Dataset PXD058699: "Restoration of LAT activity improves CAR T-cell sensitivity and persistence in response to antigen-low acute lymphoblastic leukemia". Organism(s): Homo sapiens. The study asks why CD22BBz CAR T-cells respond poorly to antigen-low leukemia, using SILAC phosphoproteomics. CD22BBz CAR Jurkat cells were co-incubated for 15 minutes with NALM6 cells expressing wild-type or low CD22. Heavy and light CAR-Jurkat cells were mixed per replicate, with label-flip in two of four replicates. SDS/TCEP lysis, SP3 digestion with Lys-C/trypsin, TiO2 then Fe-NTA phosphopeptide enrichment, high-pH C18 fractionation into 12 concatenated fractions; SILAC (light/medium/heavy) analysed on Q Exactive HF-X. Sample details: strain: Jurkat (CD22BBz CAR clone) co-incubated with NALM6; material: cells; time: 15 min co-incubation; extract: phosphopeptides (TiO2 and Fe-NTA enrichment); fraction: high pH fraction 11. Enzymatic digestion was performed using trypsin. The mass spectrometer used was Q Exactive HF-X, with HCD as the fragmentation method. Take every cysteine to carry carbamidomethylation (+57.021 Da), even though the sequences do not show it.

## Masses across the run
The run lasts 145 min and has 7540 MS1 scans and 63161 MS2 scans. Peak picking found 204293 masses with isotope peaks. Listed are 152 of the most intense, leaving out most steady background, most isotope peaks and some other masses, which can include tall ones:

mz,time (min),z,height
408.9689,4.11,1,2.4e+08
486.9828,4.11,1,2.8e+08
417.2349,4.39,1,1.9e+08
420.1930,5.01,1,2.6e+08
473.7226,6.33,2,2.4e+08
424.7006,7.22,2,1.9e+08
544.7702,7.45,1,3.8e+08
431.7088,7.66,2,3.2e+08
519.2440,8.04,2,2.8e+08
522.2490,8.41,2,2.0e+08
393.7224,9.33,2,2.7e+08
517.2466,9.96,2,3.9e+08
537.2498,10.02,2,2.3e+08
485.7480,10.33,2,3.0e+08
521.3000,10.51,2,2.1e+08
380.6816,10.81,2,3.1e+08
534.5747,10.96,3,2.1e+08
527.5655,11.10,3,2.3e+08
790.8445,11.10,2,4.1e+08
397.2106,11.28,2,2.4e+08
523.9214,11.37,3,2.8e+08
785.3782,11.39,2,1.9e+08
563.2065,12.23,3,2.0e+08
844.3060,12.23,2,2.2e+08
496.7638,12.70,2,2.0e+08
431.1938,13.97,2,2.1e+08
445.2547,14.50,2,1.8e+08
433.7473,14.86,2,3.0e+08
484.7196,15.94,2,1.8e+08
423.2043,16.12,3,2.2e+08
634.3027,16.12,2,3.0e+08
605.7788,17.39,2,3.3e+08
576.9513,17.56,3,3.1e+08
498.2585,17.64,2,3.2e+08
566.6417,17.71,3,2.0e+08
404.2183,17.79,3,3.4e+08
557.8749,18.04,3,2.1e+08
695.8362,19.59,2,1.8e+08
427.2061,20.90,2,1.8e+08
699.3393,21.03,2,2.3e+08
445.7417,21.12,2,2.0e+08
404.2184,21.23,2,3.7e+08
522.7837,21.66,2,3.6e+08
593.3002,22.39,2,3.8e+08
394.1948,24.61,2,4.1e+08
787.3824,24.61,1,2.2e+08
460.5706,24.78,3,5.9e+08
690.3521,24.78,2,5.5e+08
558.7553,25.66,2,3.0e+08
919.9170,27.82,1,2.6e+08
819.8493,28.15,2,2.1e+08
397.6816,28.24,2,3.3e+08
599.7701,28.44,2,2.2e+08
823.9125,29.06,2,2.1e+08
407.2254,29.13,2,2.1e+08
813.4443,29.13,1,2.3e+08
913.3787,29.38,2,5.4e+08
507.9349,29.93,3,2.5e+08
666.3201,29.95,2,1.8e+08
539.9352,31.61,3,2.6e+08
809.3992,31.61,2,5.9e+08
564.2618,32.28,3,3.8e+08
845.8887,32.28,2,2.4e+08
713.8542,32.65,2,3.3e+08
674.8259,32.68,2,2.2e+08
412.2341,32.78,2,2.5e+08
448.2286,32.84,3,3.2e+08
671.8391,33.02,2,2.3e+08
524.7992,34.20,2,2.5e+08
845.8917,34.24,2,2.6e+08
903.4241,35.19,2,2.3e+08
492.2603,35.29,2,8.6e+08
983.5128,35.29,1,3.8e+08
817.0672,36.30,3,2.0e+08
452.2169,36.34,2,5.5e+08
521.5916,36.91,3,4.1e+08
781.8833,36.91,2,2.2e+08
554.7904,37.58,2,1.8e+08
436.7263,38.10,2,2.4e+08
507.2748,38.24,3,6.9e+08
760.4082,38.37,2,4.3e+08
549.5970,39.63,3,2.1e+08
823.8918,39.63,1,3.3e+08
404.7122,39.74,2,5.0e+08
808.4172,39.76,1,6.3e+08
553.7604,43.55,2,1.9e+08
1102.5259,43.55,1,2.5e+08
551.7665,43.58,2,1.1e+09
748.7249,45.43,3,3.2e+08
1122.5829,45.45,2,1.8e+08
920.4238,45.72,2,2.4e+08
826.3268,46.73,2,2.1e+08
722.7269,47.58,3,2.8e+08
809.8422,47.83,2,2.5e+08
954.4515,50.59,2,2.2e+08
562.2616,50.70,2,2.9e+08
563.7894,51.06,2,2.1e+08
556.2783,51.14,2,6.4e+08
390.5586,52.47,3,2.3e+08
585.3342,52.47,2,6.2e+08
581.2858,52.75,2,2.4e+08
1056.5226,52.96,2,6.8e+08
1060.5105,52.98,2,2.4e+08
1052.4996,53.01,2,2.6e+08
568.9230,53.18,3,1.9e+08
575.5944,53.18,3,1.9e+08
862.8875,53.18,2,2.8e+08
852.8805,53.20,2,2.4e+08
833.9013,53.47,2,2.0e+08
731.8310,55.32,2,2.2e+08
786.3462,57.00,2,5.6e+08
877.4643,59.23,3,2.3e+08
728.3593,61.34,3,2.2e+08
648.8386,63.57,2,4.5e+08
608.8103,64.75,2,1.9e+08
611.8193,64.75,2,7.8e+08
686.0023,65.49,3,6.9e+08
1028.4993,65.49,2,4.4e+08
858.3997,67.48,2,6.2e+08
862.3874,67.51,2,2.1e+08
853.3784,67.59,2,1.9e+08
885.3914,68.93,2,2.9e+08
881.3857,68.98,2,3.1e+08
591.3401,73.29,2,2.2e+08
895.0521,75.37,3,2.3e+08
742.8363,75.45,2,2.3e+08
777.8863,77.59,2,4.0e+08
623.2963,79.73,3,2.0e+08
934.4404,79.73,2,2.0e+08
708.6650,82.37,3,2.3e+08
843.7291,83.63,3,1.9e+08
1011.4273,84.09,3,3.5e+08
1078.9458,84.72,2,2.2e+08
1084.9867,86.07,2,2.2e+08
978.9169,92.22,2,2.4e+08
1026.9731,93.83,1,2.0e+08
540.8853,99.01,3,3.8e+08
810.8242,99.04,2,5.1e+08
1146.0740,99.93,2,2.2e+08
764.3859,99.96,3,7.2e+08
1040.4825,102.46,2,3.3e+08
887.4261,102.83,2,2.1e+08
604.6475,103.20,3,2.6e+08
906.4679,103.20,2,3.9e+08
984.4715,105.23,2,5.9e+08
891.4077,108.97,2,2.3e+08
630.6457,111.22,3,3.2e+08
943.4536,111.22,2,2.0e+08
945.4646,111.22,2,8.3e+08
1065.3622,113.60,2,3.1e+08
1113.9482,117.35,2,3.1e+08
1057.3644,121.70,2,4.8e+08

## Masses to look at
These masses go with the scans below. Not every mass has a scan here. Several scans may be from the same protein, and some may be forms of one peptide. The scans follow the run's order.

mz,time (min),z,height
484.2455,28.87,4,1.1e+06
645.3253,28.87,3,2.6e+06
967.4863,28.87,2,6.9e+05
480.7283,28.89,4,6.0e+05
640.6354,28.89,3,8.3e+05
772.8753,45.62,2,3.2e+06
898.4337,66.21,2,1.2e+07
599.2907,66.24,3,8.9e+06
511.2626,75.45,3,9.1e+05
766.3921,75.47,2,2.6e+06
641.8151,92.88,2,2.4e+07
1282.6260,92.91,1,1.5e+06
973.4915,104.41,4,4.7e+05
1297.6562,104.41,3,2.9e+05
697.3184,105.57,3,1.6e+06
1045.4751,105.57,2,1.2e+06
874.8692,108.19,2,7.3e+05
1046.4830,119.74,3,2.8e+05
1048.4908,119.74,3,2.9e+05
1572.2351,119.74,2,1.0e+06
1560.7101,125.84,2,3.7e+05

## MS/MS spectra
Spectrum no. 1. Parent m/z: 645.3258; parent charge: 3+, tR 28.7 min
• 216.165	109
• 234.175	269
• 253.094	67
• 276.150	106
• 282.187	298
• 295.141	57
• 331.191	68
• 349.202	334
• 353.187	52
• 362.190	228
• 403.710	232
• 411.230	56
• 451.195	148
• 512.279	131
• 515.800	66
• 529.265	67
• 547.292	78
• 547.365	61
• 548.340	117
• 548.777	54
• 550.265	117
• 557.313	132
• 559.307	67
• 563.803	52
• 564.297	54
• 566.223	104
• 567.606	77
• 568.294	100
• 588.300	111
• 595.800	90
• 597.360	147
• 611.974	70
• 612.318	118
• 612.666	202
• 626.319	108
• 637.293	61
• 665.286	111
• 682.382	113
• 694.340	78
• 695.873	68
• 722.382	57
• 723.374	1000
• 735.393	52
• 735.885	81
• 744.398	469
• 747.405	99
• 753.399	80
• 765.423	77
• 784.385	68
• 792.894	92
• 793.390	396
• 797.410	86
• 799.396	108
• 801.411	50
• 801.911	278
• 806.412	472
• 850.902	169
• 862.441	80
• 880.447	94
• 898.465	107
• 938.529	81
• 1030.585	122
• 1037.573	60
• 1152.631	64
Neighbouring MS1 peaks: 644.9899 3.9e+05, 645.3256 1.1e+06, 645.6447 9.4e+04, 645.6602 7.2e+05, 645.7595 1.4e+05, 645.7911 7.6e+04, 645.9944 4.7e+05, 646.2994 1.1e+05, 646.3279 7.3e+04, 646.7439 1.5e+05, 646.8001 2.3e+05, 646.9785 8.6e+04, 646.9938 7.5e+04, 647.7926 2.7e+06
Interpretation: TK(+4)DPTHDVK(+4)T(ph)PNTETR(+6)
Confidence: 0.99
Annotation: {"b2-H2O": 216.165, "b2": 234.175, "int. HD": 253.094, "y2": 282.187, "b3-H2O": 331.191, "b3": 349.202, "y6-H2O++": 353.187, "y6++": 362.190, "y7-H3PO4++": 403.710, "y3": 411.230, "int. DPTH": 451.195, "y4": 512.279, "b9++": 515.800, "int. PTHDV": 550.265, "b10-H3PO4++": 557.313, "y14+++": 567.606, "y9++": 568.294, "precursor-H3PO4+++": 612.666, "y5": 626.319, "int. PTHDVK(+4)": 682.382, "y11++": 694.340, "y12-H3PO4++": 695.873, "y6": 723.374, "y13-H3PO4++": 744.398, "y13-H2O++": 784.385, "y13++": 793.390, "b7": 799.396, "y14-H3PO4++": 801.911, "y7-H3PO4": 806.412, "y14++": 850.902, "b8-H2O": 880.447, "b8": 898.465, "y8-H3PO4": 938.529, "b9": 1030.585, "y10-H3PO4": 1152.631}

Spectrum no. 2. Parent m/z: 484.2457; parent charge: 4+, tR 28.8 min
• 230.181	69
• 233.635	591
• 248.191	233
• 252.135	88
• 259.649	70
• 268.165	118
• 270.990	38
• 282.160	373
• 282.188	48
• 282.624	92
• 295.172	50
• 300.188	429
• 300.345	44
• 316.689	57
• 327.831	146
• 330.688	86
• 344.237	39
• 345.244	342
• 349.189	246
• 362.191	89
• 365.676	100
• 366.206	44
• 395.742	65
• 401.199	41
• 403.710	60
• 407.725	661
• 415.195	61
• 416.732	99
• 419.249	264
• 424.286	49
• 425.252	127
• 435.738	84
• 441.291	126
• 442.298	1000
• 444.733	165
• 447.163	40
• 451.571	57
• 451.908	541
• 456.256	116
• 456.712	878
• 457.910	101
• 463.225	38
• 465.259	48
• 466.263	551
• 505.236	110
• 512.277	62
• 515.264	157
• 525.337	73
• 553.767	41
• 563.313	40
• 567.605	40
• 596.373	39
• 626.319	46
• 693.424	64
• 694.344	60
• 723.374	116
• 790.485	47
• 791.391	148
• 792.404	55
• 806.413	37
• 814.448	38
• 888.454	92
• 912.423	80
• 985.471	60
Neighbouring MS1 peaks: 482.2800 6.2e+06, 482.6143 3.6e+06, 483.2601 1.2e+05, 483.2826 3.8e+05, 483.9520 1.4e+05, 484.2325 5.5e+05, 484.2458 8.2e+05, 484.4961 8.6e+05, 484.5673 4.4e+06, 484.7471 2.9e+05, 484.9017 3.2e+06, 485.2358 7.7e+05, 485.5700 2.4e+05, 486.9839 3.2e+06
Interpretation: TK(+4)DPTHDVK(+4)T(ph)PNTETR(+6)
Confidence: 0.40
Annotation: {"y2": 282.188, "y6++": 362.191, "y7-H3PO4++": 403.710, "y11+++": 463.225, "y4": 512.277, "y14+++": 567.605, "y5": 626.319, "y11++": 694.344, "y6": 723.374, "y7-H3PO4": 806.413}

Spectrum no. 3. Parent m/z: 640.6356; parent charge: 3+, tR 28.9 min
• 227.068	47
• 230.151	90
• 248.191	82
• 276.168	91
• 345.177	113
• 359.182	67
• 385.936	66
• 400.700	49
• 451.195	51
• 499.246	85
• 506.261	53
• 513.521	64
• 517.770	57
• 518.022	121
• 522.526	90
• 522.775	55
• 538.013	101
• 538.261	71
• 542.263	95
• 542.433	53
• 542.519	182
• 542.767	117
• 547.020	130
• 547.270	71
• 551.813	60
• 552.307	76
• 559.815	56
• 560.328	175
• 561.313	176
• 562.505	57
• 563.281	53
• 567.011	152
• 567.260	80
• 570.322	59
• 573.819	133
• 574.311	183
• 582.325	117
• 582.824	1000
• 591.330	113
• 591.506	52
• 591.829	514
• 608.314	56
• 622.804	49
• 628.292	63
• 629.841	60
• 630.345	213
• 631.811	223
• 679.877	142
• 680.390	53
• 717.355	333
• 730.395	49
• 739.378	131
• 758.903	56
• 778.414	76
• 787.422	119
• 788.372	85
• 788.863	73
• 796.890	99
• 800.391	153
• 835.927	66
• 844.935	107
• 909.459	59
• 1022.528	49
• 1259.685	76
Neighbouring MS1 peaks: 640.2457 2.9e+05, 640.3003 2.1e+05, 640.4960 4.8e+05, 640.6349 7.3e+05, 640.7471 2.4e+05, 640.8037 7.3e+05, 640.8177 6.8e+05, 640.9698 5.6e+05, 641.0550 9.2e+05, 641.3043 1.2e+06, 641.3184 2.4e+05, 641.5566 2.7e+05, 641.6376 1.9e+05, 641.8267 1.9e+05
Interpretation: TKDPTHDVKT(ph)PNTETR
Confidence: 0.90
Annotation: {"b2": 230.151, "y2": 276.168, "b3": 345.177, "y6++": 359.182, "y7-H3PO4++": 400.700, "y4": 506.261, "y6": 717.355, "y13-H3PO4++": 739.378, "y13++": 788.372, "y14-H3PO4++": 796.890, "y7-H3PO4": 800.391, "b9": 1022.528}

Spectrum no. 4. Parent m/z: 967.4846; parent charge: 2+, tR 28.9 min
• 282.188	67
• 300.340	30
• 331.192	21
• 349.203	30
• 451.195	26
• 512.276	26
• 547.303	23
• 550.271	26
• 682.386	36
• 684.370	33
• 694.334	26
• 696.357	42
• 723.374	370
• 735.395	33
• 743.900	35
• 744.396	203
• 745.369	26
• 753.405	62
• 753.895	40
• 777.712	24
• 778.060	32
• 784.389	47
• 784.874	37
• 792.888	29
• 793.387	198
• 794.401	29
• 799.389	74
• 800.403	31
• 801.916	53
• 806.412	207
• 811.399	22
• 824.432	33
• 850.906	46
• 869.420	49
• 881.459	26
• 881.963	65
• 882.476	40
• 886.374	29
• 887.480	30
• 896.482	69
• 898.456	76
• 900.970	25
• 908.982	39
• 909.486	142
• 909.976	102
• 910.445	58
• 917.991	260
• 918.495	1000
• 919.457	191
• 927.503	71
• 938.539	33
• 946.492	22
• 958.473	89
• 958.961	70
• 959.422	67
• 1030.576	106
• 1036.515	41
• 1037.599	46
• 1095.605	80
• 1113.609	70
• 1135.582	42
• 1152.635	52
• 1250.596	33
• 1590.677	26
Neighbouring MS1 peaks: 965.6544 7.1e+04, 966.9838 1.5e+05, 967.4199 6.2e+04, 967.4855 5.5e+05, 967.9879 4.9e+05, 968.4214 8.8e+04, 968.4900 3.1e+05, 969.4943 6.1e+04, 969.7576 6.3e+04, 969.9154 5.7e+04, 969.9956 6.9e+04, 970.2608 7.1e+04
The same neutral mass as scan 1, at another charge and at about the same time. Shared peaks include scan 1's b8, b9, y2, y4, y6, y11++, y13++ and y14++.
Interpretation: TK(+4)DPTHDVK(+4)T(ph)PNTETR(+6)
Confidence: 0.99
Annotation: {"y2": 282.188, "b3-H2O": 331.192, "b3": 349.203, "int. DPTH": 451.195, "y4": 512.276, "b5": 547.303, "int. PTHDVK(+4)": 682.386, "b6": 684.370, "y11++": 694.334, "y6": 723.374, "y13-H3PO4++": 744.396, "y13-H2O++": 784.389, "y13-NH3++": 784.874, "y13++": 793.387, "b7": 799.389, "y14-H3PO4++": 801.916, "y7-H3PO4": 806.412, "y14++": 850.906, "y7-H2O": 886.374, "b8": 898.456, "precursor-H3PO4++": 918.495, "y8-H3PO4": 938.539, "precursor-H2O++": 958.473, "precursor-NH3++": 958.961, "b9": 1030.576, "y8": 1036.515, "y9-H3PO4": 1037.599, "b10-H3PO4": 1113.609, "y9": 1135.582, "y10-H3PO4": 1152.635, "y10": 1250.596}

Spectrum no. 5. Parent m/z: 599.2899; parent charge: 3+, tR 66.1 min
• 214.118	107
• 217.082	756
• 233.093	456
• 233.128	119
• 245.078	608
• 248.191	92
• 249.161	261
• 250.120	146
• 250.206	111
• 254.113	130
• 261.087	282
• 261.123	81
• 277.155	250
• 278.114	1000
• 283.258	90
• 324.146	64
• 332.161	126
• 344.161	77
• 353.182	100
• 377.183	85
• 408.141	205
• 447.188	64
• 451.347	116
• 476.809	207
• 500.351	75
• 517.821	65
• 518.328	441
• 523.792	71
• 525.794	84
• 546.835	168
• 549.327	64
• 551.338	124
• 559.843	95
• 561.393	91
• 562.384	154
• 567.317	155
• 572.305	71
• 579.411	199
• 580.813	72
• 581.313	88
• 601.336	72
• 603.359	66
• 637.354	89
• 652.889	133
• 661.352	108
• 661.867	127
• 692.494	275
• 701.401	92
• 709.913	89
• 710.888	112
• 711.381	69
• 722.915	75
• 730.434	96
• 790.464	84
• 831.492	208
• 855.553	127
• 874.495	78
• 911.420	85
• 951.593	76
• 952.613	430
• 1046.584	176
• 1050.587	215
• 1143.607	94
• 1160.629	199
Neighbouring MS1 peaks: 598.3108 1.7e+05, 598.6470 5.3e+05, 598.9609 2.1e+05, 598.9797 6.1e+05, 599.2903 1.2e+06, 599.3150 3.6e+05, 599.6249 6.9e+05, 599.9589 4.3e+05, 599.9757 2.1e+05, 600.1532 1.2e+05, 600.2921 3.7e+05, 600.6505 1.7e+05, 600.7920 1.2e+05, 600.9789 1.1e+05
Interpretation: YNVSTT(ph)PYLQS(ph)VK(+4)K(+4)
Confidence: 0.90
Annotation: {"a2": 250.120, "b2-NH3": 261.087, "b2": 278.114, "y2": 283.258, "b3": 377.183, "b4-NH3": 447.188, "y4-H3PO4": 451.347, "y8-H3PO4++": 476.809, "y8++": 525.794, "y4": 549.327, "y9-H3PO4++": 567.317, "y5-H3PO4": 579.411, "y11-H3PO4++": 661.352, "y6-H3PO4": 692.494, "y12-H3PO4++": 710.888, "y6": 790.464, "y7-H3PO4": 855.553, "y8-H3PO4": 952.613, "y8": 1050.587}

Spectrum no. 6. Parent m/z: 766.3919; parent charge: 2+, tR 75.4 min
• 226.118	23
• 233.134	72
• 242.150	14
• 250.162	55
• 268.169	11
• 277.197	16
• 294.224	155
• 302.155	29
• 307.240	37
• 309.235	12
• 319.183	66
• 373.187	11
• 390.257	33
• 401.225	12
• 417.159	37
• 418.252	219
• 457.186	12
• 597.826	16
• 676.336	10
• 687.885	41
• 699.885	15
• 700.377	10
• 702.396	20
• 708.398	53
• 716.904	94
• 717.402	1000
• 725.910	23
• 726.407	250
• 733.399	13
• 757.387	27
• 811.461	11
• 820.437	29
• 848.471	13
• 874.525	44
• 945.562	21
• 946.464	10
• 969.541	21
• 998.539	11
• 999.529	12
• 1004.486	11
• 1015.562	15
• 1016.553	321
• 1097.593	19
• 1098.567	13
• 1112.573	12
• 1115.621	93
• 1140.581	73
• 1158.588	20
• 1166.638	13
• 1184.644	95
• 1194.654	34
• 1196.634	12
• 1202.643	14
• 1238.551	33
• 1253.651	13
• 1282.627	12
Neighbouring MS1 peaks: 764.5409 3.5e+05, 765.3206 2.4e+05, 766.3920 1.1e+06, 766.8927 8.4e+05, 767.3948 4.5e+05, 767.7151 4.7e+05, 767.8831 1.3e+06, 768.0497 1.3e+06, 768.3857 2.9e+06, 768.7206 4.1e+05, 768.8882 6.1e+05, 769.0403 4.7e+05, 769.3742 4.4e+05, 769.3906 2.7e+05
Interpretation: SR(+6)S(ph)VPVSFYEIR(+6)
Confidence: 0.98
Annotation: {"b2-NH3": 233.134, "b2": 250.162, "y2-NH3": 277.197, "y2": 294.224, "b3-H3PO4": 319.183, "b3": 417.159, "b4-H3PO4": 418.252, "precursor-H3PO4++": 717.402, "y5": 733.399, "precursor-H2O++": 757.387, "y6": 820.437, "b8-H3PO4": 848.471, "b8": 946.464, "y8-H2O": 998.539, "y8-NH3": 999.529, "y8": 1016.553, "y9": 1115.621, "b10-H3PO4": 1140.581, "y10-H3PO4": 1184.644, "b10": 1238.551, "b11-H3PO4": 1253.651, "y10": 1282.627}

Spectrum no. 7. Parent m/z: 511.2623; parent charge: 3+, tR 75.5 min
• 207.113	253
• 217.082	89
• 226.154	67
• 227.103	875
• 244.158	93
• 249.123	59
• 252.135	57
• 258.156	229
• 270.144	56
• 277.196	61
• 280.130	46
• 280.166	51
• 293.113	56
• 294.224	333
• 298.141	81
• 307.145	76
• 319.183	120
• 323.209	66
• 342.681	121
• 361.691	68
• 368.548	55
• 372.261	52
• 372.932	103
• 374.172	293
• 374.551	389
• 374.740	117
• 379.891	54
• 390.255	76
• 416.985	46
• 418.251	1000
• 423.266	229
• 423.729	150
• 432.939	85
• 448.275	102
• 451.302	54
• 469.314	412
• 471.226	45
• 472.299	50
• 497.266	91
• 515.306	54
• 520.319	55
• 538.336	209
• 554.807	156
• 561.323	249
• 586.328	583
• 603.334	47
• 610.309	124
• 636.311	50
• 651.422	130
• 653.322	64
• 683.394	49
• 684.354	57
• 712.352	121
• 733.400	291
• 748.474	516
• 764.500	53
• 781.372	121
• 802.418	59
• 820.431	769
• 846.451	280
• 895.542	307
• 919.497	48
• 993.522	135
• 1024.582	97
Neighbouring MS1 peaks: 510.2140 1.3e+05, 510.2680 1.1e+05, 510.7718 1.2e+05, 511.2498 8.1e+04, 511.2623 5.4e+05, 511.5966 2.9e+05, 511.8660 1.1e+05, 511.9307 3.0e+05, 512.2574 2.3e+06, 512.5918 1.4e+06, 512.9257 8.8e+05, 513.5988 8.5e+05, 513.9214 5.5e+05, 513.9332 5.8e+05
The same neutral mass as scan 6, in a different charge state and at about the same time. Shared peaks include that scan's y2, y5 and y6.
Interpretation: SR(+6)S(ph)VPVSFYEIR(+6)
Confidence: 0.75
Alternatives: S(ph)R(+6)SVPVSFYEIR(+6) - 0.25
The site of the modification is ambiguous.
Annotation (best match): {"b5-H3PO4++": 258.156, "y2-NH3": 277.196, "y2": 294.224, "b5-H2O++": 298.141, "b5++": 307.145, "b3-H3PO4": 319.183, "b4-H3PO4": 418.251, "y3": 423.266, "b5-H3PO4": 515.306, "y4": 586.328, "a6": 684.354, "b6": 712.352, "y5": 733.400, "b7-H2O": 781.372, "y6-H2O": 802.418, "y6": 820.431, "y7": 919.497}

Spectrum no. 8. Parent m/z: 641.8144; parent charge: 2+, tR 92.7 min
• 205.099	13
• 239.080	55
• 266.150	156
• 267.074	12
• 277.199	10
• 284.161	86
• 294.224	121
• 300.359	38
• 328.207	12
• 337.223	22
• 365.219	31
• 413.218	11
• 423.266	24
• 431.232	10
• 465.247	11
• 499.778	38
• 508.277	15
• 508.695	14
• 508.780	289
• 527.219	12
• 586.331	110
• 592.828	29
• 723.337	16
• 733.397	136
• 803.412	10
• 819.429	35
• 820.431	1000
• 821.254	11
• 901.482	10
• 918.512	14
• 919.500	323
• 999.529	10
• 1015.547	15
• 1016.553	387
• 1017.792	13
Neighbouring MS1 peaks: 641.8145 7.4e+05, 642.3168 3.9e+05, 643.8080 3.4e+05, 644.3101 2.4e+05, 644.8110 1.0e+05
Compared with scan 6, this peptide measures about 249.15 Da lighter. The peaks in common include scan 6's y2, y5, y6 and y8.
Interpretation: S(ph)VPVSFYEIR(+6)
Confidence: 0.99
Annotation: {"a2": 239.080, "b3-H3PO4": 266.150, "b2": 267.074, "y2-NH3": 277.199, "int. PVS": 284.161, "y2": 294.224, "b4-H3PO4": 365.219, "y3": 423.266, "int. PVSF": 431.232, "y8-H2O++": 499.778, "y8++": 508.780, "y4": 586.331, "precursor-H3PO4++": 592.828, "int. PVSFYE": 723.337, "y5": 733.397, "y6": 820.431, "y7-H2O": 901.482, "y7": 919.500, "y8-NH3": 999.529, "y8": 1016.553}

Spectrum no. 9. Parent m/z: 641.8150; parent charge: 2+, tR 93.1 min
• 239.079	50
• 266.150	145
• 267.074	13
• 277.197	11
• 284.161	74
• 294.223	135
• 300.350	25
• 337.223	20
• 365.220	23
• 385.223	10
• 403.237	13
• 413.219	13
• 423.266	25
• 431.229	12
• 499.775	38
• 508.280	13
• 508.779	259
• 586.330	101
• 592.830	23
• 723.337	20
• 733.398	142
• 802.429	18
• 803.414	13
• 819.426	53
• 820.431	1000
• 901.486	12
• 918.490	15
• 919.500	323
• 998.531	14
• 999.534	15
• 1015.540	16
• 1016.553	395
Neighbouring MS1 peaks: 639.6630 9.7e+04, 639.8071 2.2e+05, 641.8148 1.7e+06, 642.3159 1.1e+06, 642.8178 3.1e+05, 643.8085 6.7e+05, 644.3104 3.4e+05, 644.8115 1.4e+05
The same precursor as scan 8 and at about the same time. The peaks in common include scan 8's y2, y3, y4, y5, y6, y7, y8 and y8++.
Interpretation: S(ph)VPVSFYEIR(+6)
Confidence: 0.99
Annotation: {"a2": 239.079, "b3-H3PO4": 266.150, "b2": 267.074, "y2-NH3": 277.197, "int. PVS": 284.161, "y2": 294.223, "b4-H3PO4": 365.220, "y3": 423.266, "int. PVSF": 431.229, "y8-H2O++": 499.775, "y8++": 508.779, "y4": 586.330, "precursor-H3PO4++": 592.830, "int. PVSFYE": 723.337, "y5": 733.398, "y6": 820.431, "y7-H2O": 901.486, "y7": 919.500, "y8-NH3": 999.534, "y8": 1016.553}

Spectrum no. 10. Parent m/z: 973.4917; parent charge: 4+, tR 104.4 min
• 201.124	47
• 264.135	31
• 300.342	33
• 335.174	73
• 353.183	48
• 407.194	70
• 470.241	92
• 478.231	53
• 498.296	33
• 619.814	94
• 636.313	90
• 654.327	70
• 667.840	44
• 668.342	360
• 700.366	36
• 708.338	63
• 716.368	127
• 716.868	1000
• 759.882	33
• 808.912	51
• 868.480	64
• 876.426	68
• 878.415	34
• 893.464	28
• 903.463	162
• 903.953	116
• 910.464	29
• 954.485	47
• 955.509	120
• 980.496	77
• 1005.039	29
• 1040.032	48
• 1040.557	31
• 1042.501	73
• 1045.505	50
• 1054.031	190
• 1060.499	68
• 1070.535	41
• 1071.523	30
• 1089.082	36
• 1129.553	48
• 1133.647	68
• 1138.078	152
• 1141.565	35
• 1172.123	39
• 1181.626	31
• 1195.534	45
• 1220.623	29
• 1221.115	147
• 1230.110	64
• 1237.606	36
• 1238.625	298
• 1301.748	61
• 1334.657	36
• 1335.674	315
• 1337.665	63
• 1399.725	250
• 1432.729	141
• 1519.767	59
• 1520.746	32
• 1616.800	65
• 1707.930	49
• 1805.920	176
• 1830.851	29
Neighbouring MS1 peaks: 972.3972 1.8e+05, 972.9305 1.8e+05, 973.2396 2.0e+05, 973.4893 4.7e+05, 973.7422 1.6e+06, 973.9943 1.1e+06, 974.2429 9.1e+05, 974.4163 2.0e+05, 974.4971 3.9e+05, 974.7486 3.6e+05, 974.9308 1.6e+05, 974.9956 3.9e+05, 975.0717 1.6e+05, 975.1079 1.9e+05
Interpretation: SLSPILPGR(+6)HS(ph)PAPPPDPGFPAPSPPPADSPSEGFSLK(+4)
Confidence: 0.85
Annotation: {"b2": 201.124, "int. PAPS": 353.183, "int. PPPD": 407.194, "int. PGFPA": 470.241, "int. PPPAD": 478.231, "b5": 498.296, "y12++": 619.814, "y13++": 668.342, "b13++": 700.366, "y14++": 716.868, "y16++": 808.912, "y8": 868.480, "b17++": 903.463, "y9": 955.509, "b19++": 980.496, "b20-H3PO4++": 1005.039, "b20-NH3++": 1045.505, "b20++": 1054.031, "y10": 1070.535, "b22-H3PO4++": 1089.082, "b22-NH3++": 1129.553, "b11-H3PO4": 1133.647, "b22++": 1138.078, "y11": 1141.565, "y12-H2O": 1220.623, "b24-H2O++": 1221.115, "b24++": 1230.110, "y25-H2O++": 1237.606, "y12": 1238.625, "b13-H3PO4": 1301.748, "y13": 1335.674, "b13": 1399.725, "y14": 1432.729, "y15": 1519.767, "y16": 1616.800, "b17-H3PO4": 1707.930, "b17": 1805.920}

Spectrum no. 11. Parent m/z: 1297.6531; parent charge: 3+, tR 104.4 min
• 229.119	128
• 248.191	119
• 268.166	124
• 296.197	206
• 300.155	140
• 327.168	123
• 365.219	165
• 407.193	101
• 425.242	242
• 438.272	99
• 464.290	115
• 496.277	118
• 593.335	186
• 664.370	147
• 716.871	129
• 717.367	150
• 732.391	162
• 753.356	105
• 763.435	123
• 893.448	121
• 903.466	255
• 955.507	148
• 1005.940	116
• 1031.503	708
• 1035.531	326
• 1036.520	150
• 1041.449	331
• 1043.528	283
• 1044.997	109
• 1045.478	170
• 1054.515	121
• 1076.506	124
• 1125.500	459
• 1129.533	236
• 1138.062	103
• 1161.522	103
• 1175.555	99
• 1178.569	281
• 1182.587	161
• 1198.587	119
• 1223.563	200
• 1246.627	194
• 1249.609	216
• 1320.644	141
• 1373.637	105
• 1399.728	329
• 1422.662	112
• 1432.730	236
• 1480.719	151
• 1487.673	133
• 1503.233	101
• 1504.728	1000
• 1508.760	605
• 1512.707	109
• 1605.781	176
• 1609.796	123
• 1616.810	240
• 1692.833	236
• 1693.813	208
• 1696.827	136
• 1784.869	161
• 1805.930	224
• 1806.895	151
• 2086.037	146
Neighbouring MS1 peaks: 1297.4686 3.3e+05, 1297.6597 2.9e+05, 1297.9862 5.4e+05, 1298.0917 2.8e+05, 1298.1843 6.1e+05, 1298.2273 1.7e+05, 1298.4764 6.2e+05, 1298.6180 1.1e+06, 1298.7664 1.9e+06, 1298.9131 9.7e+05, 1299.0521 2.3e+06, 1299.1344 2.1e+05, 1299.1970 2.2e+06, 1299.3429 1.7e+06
Interpretation: SLSPILPGR(+6)HS(ph)PAPPPDPGFPAPSPPPADSPSEGFSLK(+4)
Confidence: 0.30
Alternatives: S(ph)LSPILPGR(+6)HSPAPPPDPGFPAPSPPPADSPSEGFSLK(+4) - 0.25
The site of the modification is ambiguous.
Annotation (best match): {"int. LPG": 268.166, "int. PPPD": 407.193, "b9++": 464.290, "y14++": 716.871, "y14++ iso1": 717.367, "b17++": 903.466, "y9": 955.507, "y21++": 1043.528, "b22++": 1138.062, "y25++": 1246.627, "b13": 1399.728, "y14": 1432.730, "b30-H2O++": 1503.233, "y16": 1616.810, "b17": 1805.930, "y21": 2086.037}

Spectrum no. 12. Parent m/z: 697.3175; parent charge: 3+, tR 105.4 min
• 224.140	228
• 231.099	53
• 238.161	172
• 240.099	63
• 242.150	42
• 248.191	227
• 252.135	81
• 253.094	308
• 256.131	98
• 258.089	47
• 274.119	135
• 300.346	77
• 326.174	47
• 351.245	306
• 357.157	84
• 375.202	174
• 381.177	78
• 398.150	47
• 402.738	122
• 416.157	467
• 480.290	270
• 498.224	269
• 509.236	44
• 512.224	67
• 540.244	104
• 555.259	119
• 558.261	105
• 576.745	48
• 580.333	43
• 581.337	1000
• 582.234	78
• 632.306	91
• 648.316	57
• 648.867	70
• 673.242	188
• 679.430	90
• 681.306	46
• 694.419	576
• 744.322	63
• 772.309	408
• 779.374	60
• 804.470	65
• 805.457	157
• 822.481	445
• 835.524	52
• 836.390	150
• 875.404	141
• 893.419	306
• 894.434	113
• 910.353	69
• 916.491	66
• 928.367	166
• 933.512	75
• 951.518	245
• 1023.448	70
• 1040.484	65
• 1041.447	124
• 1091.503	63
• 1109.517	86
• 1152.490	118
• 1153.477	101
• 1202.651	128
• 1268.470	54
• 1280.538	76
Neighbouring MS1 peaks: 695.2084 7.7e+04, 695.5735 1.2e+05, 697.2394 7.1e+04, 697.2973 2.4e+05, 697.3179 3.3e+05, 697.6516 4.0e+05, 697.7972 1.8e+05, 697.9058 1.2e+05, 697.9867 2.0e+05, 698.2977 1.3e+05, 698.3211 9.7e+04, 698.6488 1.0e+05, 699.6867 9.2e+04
Interpretation: DHYPCVS(ph)SLEQLTELGR(+6)
Confidence: 0.55
Alternatives: DHYPCVSS(ph)LEQLTELGR(+6) - 0.45
The site of the modification is ambiguous.
Annotation (best match): {"int. TE": 231.099, "y2": 238.161, "int. QL": 242.150, "b2": 253.094, "int. PC": 258.089, "y3": 351.245, "int. PCV": 357.157, "b3-H2O": 398.150, "y7-H2O++": 402.738, "b3": 416.157, "y4": 480.290, "y5": 581.337, "b5": 673.242, "y6": 694.419, "b6": 772.309, "y7-H2O": 804.470, "y7-NH3": 805.457, "y7": 822.481, "b8-H3PO4": 928.367, "y8-H2O": 933.512, "y8": 951.518, "b9-H3PO4": 1041.447, "b10": 1268.470}

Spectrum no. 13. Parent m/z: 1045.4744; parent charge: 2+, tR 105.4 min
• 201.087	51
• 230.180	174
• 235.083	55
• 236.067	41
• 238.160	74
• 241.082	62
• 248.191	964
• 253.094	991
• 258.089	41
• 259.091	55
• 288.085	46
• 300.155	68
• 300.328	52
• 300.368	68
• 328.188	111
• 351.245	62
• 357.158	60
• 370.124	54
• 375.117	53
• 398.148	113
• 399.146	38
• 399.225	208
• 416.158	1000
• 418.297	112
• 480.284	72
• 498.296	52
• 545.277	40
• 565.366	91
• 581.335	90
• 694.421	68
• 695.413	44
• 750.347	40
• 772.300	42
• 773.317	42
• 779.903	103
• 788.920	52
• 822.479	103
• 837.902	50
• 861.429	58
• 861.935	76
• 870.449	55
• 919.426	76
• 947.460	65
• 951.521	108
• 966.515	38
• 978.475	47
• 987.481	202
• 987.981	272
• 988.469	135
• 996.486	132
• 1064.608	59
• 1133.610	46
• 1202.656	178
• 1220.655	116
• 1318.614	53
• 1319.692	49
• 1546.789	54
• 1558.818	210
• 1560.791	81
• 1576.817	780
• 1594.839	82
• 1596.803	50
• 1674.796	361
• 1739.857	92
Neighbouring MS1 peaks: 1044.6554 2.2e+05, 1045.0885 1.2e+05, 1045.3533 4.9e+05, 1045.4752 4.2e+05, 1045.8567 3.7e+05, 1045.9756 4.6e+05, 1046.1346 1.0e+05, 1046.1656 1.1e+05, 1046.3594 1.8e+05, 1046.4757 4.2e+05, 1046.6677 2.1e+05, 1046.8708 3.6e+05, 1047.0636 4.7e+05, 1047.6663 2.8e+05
Interpretation: DHYPCVSS(ph)LEQLTELGR(+6)
Confidence: 0.65
Alternatives: DHYPCVS(ph)SLEQLTELGR(+6) - 0.30
The site of the modification is ambiguous.
Annotation (best match): {"b2-H2O": 235.083, "y2": 238.160, "b2": 253.094, "int. PC": 258.089, "int. ELG": 300.155, "y3": 351.245, "int. PCV": 357.158, "b3-H2O": 398.148, "b3": 416.158, "y4": 480.284, "y5": 581.335, "y6": 694.421, "b6": 772.300, "y14-H3PO4++": 788.920, "y7": 822.479, "y14++": 837.902, "y15-H3PO4++": 870.449, "y15++": 919.426, "y8": 951.521, "precursor-H3PO4++": 996.486, "y9": 1064.608, "y10-H3PO4": 1133.610, "y11-H3PO4": 1220.655, "y14-H3PO4": 1576.817, "y14": 1674.796, "y15-H3PO4": 1739.857}

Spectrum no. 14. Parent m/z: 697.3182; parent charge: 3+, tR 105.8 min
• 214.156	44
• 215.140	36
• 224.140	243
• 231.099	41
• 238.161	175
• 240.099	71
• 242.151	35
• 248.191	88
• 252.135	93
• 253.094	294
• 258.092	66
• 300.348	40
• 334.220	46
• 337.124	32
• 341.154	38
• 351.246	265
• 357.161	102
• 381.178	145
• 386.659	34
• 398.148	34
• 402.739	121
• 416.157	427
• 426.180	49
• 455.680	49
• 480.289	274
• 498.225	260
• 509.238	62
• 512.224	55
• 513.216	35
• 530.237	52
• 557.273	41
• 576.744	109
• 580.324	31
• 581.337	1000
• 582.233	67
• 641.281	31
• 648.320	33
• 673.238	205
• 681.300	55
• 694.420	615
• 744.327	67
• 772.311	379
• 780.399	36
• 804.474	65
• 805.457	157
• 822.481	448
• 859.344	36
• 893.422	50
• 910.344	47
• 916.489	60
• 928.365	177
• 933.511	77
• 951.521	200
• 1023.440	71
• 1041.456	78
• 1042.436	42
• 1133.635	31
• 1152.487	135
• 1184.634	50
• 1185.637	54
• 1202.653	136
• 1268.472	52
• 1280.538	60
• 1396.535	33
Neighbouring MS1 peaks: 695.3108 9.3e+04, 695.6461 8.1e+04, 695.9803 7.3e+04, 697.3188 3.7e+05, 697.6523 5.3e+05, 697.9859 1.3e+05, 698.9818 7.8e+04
Interpretation: DHYPCVSS(ph)LEQLTELGR(+6)
Confidence: 0.90
Alternatives: DHYPCVS(ph)SLEQLTELGR(+6) - 0.05
The site of the modification is ambiguous.
Annotation (best match): {"int. QL-CO": 214.156, "int. LT": 215.140, "int. TE": 231.099, "y2": 238.161, "int. QL": 242.151, "b2": 253.094, "int. PC": 258.092, "y3-NH3": 334.220, "b5++": 337.124, "y3": 351.246, "int. PCV": 357.161, "b6++": 386.659, "b3-H2O": 398.148, "y7-H2O++": 402.739, "b3": 416.157, "y4": 480.289, "b4": 513.216, "y5": 581.337, "b5": 673.238, "y6": 694.420, "b6": 772.311, "y7-H2O": 804.474, "y7-NH3": 805.457, "y7": 822.481, "b7": 859.344, "b8-H3PO4": 928.365, "y8-H2O": 933.511, "y8": 951.521, "b9-H3PO4": 1041.456, "y10-H3PO4": 1133.635, "b10": 1268.472, "b11": 1396.535}

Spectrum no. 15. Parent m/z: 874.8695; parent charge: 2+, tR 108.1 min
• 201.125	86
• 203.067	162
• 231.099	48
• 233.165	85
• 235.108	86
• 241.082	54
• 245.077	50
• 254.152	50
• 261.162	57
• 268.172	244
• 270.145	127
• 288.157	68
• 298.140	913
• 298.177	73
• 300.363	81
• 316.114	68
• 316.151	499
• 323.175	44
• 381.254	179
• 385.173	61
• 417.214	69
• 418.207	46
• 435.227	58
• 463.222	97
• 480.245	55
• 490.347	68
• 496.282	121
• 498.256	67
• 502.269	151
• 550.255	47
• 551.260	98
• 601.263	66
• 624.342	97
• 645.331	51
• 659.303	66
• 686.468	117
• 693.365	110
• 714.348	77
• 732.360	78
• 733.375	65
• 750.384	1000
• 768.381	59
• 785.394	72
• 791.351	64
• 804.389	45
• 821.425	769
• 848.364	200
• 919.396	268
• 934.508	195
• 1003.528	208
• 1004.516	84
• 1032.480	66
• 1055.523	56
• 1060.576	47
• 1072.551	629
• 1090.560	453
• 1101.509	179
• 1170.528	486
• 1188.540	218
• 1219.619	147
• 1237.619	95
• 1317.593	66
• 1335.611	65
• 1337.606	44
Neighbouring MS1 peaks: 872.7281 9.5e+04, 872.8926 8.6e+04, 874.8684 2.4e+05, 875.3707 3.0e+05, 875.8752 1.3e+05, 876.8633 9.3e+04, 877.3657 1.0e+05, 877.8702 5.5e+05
Interpretation: DSLFSS(ph)LAGS(ph)QDLSR(+6)
Confidence: 0.98
Annotation: {"int. SL": 201.125, "b2": 203.067, "int. LF-CO": 233.165, "int. FS": 235.108, "int. LF": 261.162, "y2": 268.172, "a3": 288.157, "b3-H2O": 298.140, "b3": 316.151, "y3": 381.254, "a4": 435.227, "b4": 463.222, "y4": 496.282, "b5": 550.255, "y10-H3PO4++": 551.260, "y5": 624.342, "y6-H3PO4": 693.365, "b7-H3PO4": 732.360, "y7-H3PO4": 750.384, "y6": 791.351, "y8-H3PO4": 821.425, "y7": 848.364, "y8": 919.396, "y9-H3PO4": 934.508, "y9": 1032.480, "y10-H3PO4": 1101.509, "y11-H3PO4": 1188.540, "y12-H3PO4": 1335.611}

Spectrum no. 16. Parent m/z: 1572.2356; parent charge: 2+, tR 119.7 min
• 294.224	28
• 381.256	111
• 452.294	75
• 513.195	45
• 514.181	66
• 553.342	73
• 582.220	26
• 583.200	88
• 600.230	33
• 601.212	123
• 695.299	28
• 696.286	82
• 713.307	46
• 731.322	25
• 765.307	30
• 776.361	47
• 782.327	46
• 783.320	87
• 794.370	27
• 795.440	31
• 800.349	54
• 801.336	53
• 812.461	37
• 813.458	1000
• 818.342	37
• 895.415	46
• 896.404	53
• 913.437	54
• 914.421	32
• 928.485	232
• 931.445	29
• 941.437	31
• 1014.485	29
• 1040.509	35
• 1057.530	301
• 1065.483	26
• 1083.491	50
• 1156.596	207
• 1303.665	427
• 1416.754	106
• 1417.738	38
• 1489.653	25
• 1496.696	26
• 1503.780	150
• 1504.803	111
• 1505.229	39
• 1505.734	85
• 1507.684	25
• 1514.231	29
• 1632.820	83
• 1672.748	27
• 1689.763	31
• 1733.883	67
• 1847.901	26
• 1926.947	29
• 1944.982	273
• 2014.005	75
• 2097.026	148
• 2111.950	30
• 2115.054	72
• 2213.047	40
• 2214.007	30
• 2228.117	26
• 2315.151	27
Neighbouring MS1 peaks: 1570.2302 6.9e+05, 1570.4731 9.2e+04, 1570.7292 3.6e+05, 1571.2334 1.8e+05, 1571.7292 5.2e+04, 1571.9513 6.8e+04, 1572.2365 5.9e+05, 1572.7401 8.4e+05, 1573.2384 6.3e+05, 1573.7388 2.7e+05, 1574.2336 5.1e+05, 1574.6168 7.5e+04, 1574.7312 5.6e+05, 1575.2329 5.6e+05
Interpretation: QTADDSLSLTS(ph)PNTESIFVEDPYTASLR(+6)
Confidence: 0.98
Annotation: {"y2": 294.224, "y3": 381.256, "y4": 452.294, "b5-H2O": 513.195, "b5-NH3": 514.181, "y5": 553.342, "b6-H2O": 600.230, "b6-NH3": 601.212, "b7-H2O": 713.307, "b7": 731.322, "y7-H2O": 795.440, "b8-H2O": 800.349, "b8-NH3": 801.336, "y7": 813.458, "b9-H2O": 913.437, "b9-NH3": 914.421, "y8": 928.485, "b9": 931.445, "b10-H2O": 1014.485, "y9-NH3": 1040.509, "y9": 1057.530, "y10": 1156.596, "y11": 1303.665, "y12": 1416.754, "y13": 1503.780, "y14": 1632.820, "y15": 1733.883, "y16": 1847.901, "y17-H2O": 1926.947, "y17": 1944.982, "y18-H3PO4": 2014.005, "y18": 2111.950, "y19-H3PO4": 2115.054, "y20-H3PO4": 2228.117, "y21-H3PO4": 2315.151}

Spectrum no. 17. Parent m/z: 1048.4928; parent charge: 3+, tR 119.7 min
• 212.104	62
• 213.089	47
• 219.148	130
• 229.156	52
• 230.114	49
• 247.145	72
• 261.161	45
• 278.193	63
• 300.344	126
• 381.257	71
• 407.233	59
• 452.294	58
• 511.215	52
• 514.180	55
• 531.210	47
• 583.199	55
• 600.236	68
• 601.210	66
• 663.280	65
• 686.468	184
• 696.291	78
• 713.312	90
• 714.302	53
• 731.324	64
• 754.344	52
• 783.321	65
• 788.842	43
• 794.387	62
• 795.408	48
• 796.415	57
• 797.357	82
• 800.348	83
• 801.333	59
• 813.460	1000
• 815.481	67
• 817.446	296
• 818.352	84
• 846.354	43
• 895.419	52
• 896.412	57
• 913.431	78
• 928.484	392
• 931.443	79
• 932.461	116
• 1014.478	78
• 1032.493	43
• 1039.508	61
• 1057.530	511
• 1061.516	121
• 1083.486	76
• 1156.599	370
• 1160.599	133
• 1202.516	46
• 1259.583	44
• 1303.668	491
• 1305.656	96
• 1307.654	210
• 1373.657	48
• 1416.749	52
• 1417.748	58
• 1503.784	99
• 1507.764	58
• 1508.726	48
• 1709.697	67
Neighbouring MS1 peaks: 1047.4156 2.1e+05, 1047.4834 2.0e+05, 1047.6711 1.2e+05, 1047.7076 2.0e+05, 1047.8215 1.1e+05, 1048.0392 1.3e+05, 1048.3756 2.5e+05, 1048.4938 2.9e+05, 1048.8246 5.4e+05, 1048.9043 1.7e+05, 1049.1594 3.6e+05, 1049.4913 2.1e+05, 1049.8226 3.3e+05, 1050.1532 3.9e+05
Same neutral mass as scan 16, at another charge and at about the same time. Shared peaks include that scan's y4, y7, y8, y9, y10, y11, y12 and y13.
Interpretation: QTADDSLSLTS(ph)PNTESIFVEDPYTASLR(+6)
Confidence: 0.80
Alternatives: QTADDSLSLTSPNT(ph)ESIFVEDPYTASLR(+6) - 0.15
The site of the modification is ambiguous.
Annotation (best match): {"b2-H2O": 212.104, "b2-NH3": 213.089, "int. FV-CO": 219.148, "b2": 230.114, "int. FV": 247.145, "int. IF": 261.161, "y3": 381.257, "y7++": 407.233, "y4": 452.294, "b5-NH3": 514.180, "b5": 531.210, "b6-NH3": 601.210, "b7-H2O": 713.312, "b7-NH3": 714.302, "b7": 731.324, "b8-H2O": 800.348, "b8-NH3": 801.333, "y7": 813.460, "b8": 818.352, "b9-H2O": 913.431, "y8": 928.484, "b9": 931.443, "b10-H2O": 1014.478, "b10": 1032.493, "y9": 1057.530, "y10": 1156.599, "y11": 1303.668, "y12": 1416.749, "y12 iso1": 1417.748, "y13": 1503.784, "b16-H2O": 1709.697}

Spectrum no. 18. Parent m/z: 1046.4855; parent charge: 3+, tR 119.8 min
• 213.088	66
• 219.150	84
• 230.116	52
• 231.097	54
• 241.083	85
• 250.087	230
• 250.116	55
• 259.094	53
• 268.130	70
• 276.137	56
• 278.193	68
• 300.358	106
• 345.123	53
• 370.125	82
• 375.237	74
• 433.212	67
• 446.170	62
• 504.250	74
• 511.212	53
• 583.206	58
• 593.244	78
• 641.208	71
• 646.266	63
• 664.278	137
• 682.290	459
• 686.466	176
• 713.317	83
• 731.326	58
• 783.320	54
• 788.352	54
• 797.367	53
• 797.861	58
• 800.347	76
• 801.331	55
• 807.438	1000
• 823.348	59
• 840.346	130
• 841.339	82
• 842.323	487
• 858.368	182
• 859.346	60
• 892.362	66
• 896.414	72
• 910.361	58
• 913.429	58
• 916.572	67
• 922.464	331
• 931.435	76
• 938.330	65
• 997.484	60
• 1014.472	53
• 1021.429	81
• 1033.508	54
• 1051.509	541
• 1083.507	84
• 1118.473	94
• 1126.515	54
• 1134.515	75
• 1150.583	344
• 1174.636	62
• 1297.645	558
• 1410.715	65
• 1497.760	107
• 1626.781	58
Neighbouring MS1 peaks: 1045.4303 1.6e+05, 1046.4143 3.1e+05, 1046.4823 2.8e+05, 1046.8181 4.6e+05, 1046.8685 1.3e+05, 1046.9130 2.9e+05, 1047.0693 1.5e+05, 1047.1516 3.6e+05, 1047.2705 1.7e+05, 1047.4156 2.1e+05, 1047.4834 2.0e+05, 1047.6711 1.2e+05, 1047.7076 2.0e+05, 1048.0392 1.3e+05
Relative to scan 16, the neutral mass is about 6.02 Da lighter. Shared peaks include that scan's b7 and b9. Shifted by that mass: that scan's y3 to 375.237, y7 to 807.438, y8 to 922.464, y9 to 1051.509, y10 to 1150.583.
Interpretation: QTADDSLSLTS(ph)PNTESIFVEDPYTASLR
Confidence: 0.70
Alternatives: QTADDSLSLT(ph)SPNTESIFVEDPYTASLR - 0.10; QTADDSLSLTSPNT(ph)ESIFVEDPYTASLR - 0.05
The site of the modification is ambiguous.
Annotation (best match): {"b2-NH3": 213.088, "b2": 230.116, "int. TE": 231.097, "y3": 375.237, "int. PYTA": 433.212, "b7-H2O": 713.317, "b7": 731.326, "b8-H2O": 800.347, "b8-NH3": 801.331, "y7": 807.438, "b9-H2O": 913.429, "y8": 922.464, "b9": 931.435, "b10-H2O": 1014.472, "y9-H2O": 1033.508, "y9": 1051.509, "y10": 1150.583, "y11": 1297.645, "y12": 1410.715, "y13": 1497.760, "y14": 1626.781}

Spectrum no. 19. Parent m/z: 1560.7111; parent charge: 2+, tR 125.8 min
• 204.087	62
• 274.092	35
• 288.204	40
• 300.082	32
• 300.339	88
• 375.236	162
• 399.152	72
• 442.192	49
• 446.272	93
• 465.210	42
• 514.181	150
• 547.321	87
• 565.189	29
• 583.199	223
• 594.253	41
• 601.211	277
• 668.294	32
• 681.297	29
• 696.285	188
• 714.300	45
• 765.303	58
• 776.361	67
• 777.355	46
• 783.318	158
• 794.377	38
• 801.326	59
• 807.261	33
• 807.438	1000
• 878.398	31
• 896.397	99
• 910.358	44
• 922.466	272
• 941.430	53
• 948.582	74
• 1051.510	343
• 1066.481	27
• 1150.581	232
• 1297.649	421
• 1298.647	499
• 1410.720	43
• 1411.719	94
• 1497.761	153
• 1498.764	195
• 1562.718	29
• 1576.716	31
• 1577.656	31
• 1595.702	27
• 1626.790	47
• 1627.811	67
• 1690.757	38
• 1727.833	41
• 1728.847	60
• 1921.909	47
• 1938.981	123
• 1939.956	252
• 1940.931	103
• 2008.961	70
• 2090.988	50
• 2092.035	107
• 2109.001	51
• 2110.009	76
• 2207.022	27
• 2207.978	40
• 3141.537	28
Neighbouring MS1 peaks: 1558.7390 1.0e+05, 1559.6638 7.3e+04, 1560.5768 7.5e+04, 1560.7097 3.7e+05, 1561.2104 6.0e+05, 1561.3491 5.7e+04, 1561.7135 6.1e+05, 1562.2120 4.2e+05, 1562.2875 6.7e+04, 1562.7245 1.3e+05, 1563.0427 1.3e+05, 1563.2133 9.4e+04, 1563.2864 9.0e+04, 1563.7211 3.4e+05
Interpretation: (pyro)-QTADDSLSLTS(ph)PNTESIFVEDPYTASLR
Confidence: 0.80
Alternatives: (pyro)-QTADDSLSLT(ph)SPNTESIFVEDPYTASLR - 0.20
The site of the modification is ambiguous.
Annotation (best match): {"y2": 288.204, "y3": 375.236, "b4": 399.152, "int. PNTE": 442.192, "y4": 446.272, "b5": 514.181, "y5": 547.321, "b6-H2O": 583.199, "b6": 601.211, "b7-H2O": 696.285, "b7": 714.300, "b8-H2O": 783.318, "b8": 801.326, "y7": 807.438, "b9-H2O": 896.397, "y8": 922.466, "y9": 1051.510, "y10": 1150.581, "y11": 1297.649, "y11 iso1": 1298.647, "y12": 1410.720, "y13": 1497.761, "y13 iso1": 1498.764, "y14": 1626.790, "y15": 1727.833, "y15 iso1": 1728.847, "y17-NH3": 1921.909, "y19-H3PO4": 2109.001, "y19-H3PO4 iso1": 2110.009, "y19": 2207.022}

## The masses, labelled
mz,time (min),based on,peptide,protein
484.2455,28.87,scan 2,TK(+4)DPTHDVK(+4)T(ph)PNTETR(+6) (only a guess),"CKAP2, if the peptide is right"
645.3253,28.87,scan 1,TK(+4)DPTHDVK(+4)T(ph)PNTETR(+6),CKAP2
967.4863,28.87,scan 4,TK(+4)DPTHDVK(+4)T(ph)PNTETR(+6),CKAP2
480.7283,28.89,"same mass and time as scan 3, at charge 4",TKDPTHDVKT(ph)PNTETR,CKAP2
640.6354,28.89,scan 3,TKDPTHDVKT(ph)PNTETR,CKAP2
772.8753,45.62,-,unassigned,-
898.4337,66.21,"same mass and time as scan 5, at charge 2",YNVSTT(ph)PYLQS(ph)VK(+4)K(+4),CKAP2
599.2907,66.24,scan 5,YNVSTT(ph)PYLQS(ph)VK(+4)K(+4),CKAP2
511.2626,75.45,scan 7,SR(+6)S(ph)VPVSFYEIR(+6) (site uncertain),ARHGEF18
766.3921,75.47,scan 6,SR(+6)S(ph)VPVSFYEIR(+6),ARHGEF18
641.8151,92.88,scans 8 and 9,S(ph)VPVSFYEIR(+6),ARHGEF18
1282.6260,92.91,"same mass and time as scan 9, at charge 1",S(ph)VPVSFYEIR(+6),ARHGEF18
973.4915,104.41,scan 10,SLSPILPGR(+6)HS(ph)PAPPPDPGFPAPSPPPADSPSEGFSLK(+4),ARHGEF18
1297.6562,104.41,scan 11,SLSPILPGR(+6)HS(ph)PAPPPDPGFPAPSPPPADSPSEGFSLK(+4) (only a guess),"ARHGEF18, if the peptide is right"
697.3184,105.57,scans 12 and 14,DHYPCVSS(ph)LEQLTELGR(+6) (site uncertain),CKAP2
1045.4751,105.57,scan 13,DHYPCVSS(ph)LEQLTELGR(+6) (site uncertain),CKAP2
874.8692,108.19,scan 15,DSLFSS(ph)LAGS(ph)QDLSR(+6),ARHGEF18
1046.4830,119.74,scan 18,QTADDSLSLTS(ph)PNTESIFVEDPYTASLR (site uncertain),ARHGEF18
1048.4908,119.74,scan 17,QTADDSLSLTS(ph)PNTESIFVEDPYTASLR(+6) (site uncertain),ARHGEF18
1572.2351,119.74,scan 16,QTADDSLSLTS(ph)PNTESIFVEDPYTASLR(+6),ARHGEF18
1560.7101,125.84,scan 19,(pyro)-QTADDSLSLTS(ph)PNTESIFVEDPYTASLR (site uncertain),ARHGEF18

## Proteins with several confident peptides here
- Scans 1, 3, 4, 5, 12, 13 and 14: 3 peptides of Cytoskeleton-associated protein 2 (CKAP2, Q8WWK9). These scans cover residues 570-585, 592-605 and 644-660 of its 683 residues. Scan 2 may belong here too.
- Scans 6, 7, 8, 9, 10, 15, 16, 17, 18 and 19: 5 peptides of Rho guanine nucleotide exchange factor 18 (ARHGEF18, Q6ZSZ5). These scans cover residues 62-76, 153-164, 387-414 and 1289-1326 of its 1361 residues. Scan 11 may belong here too.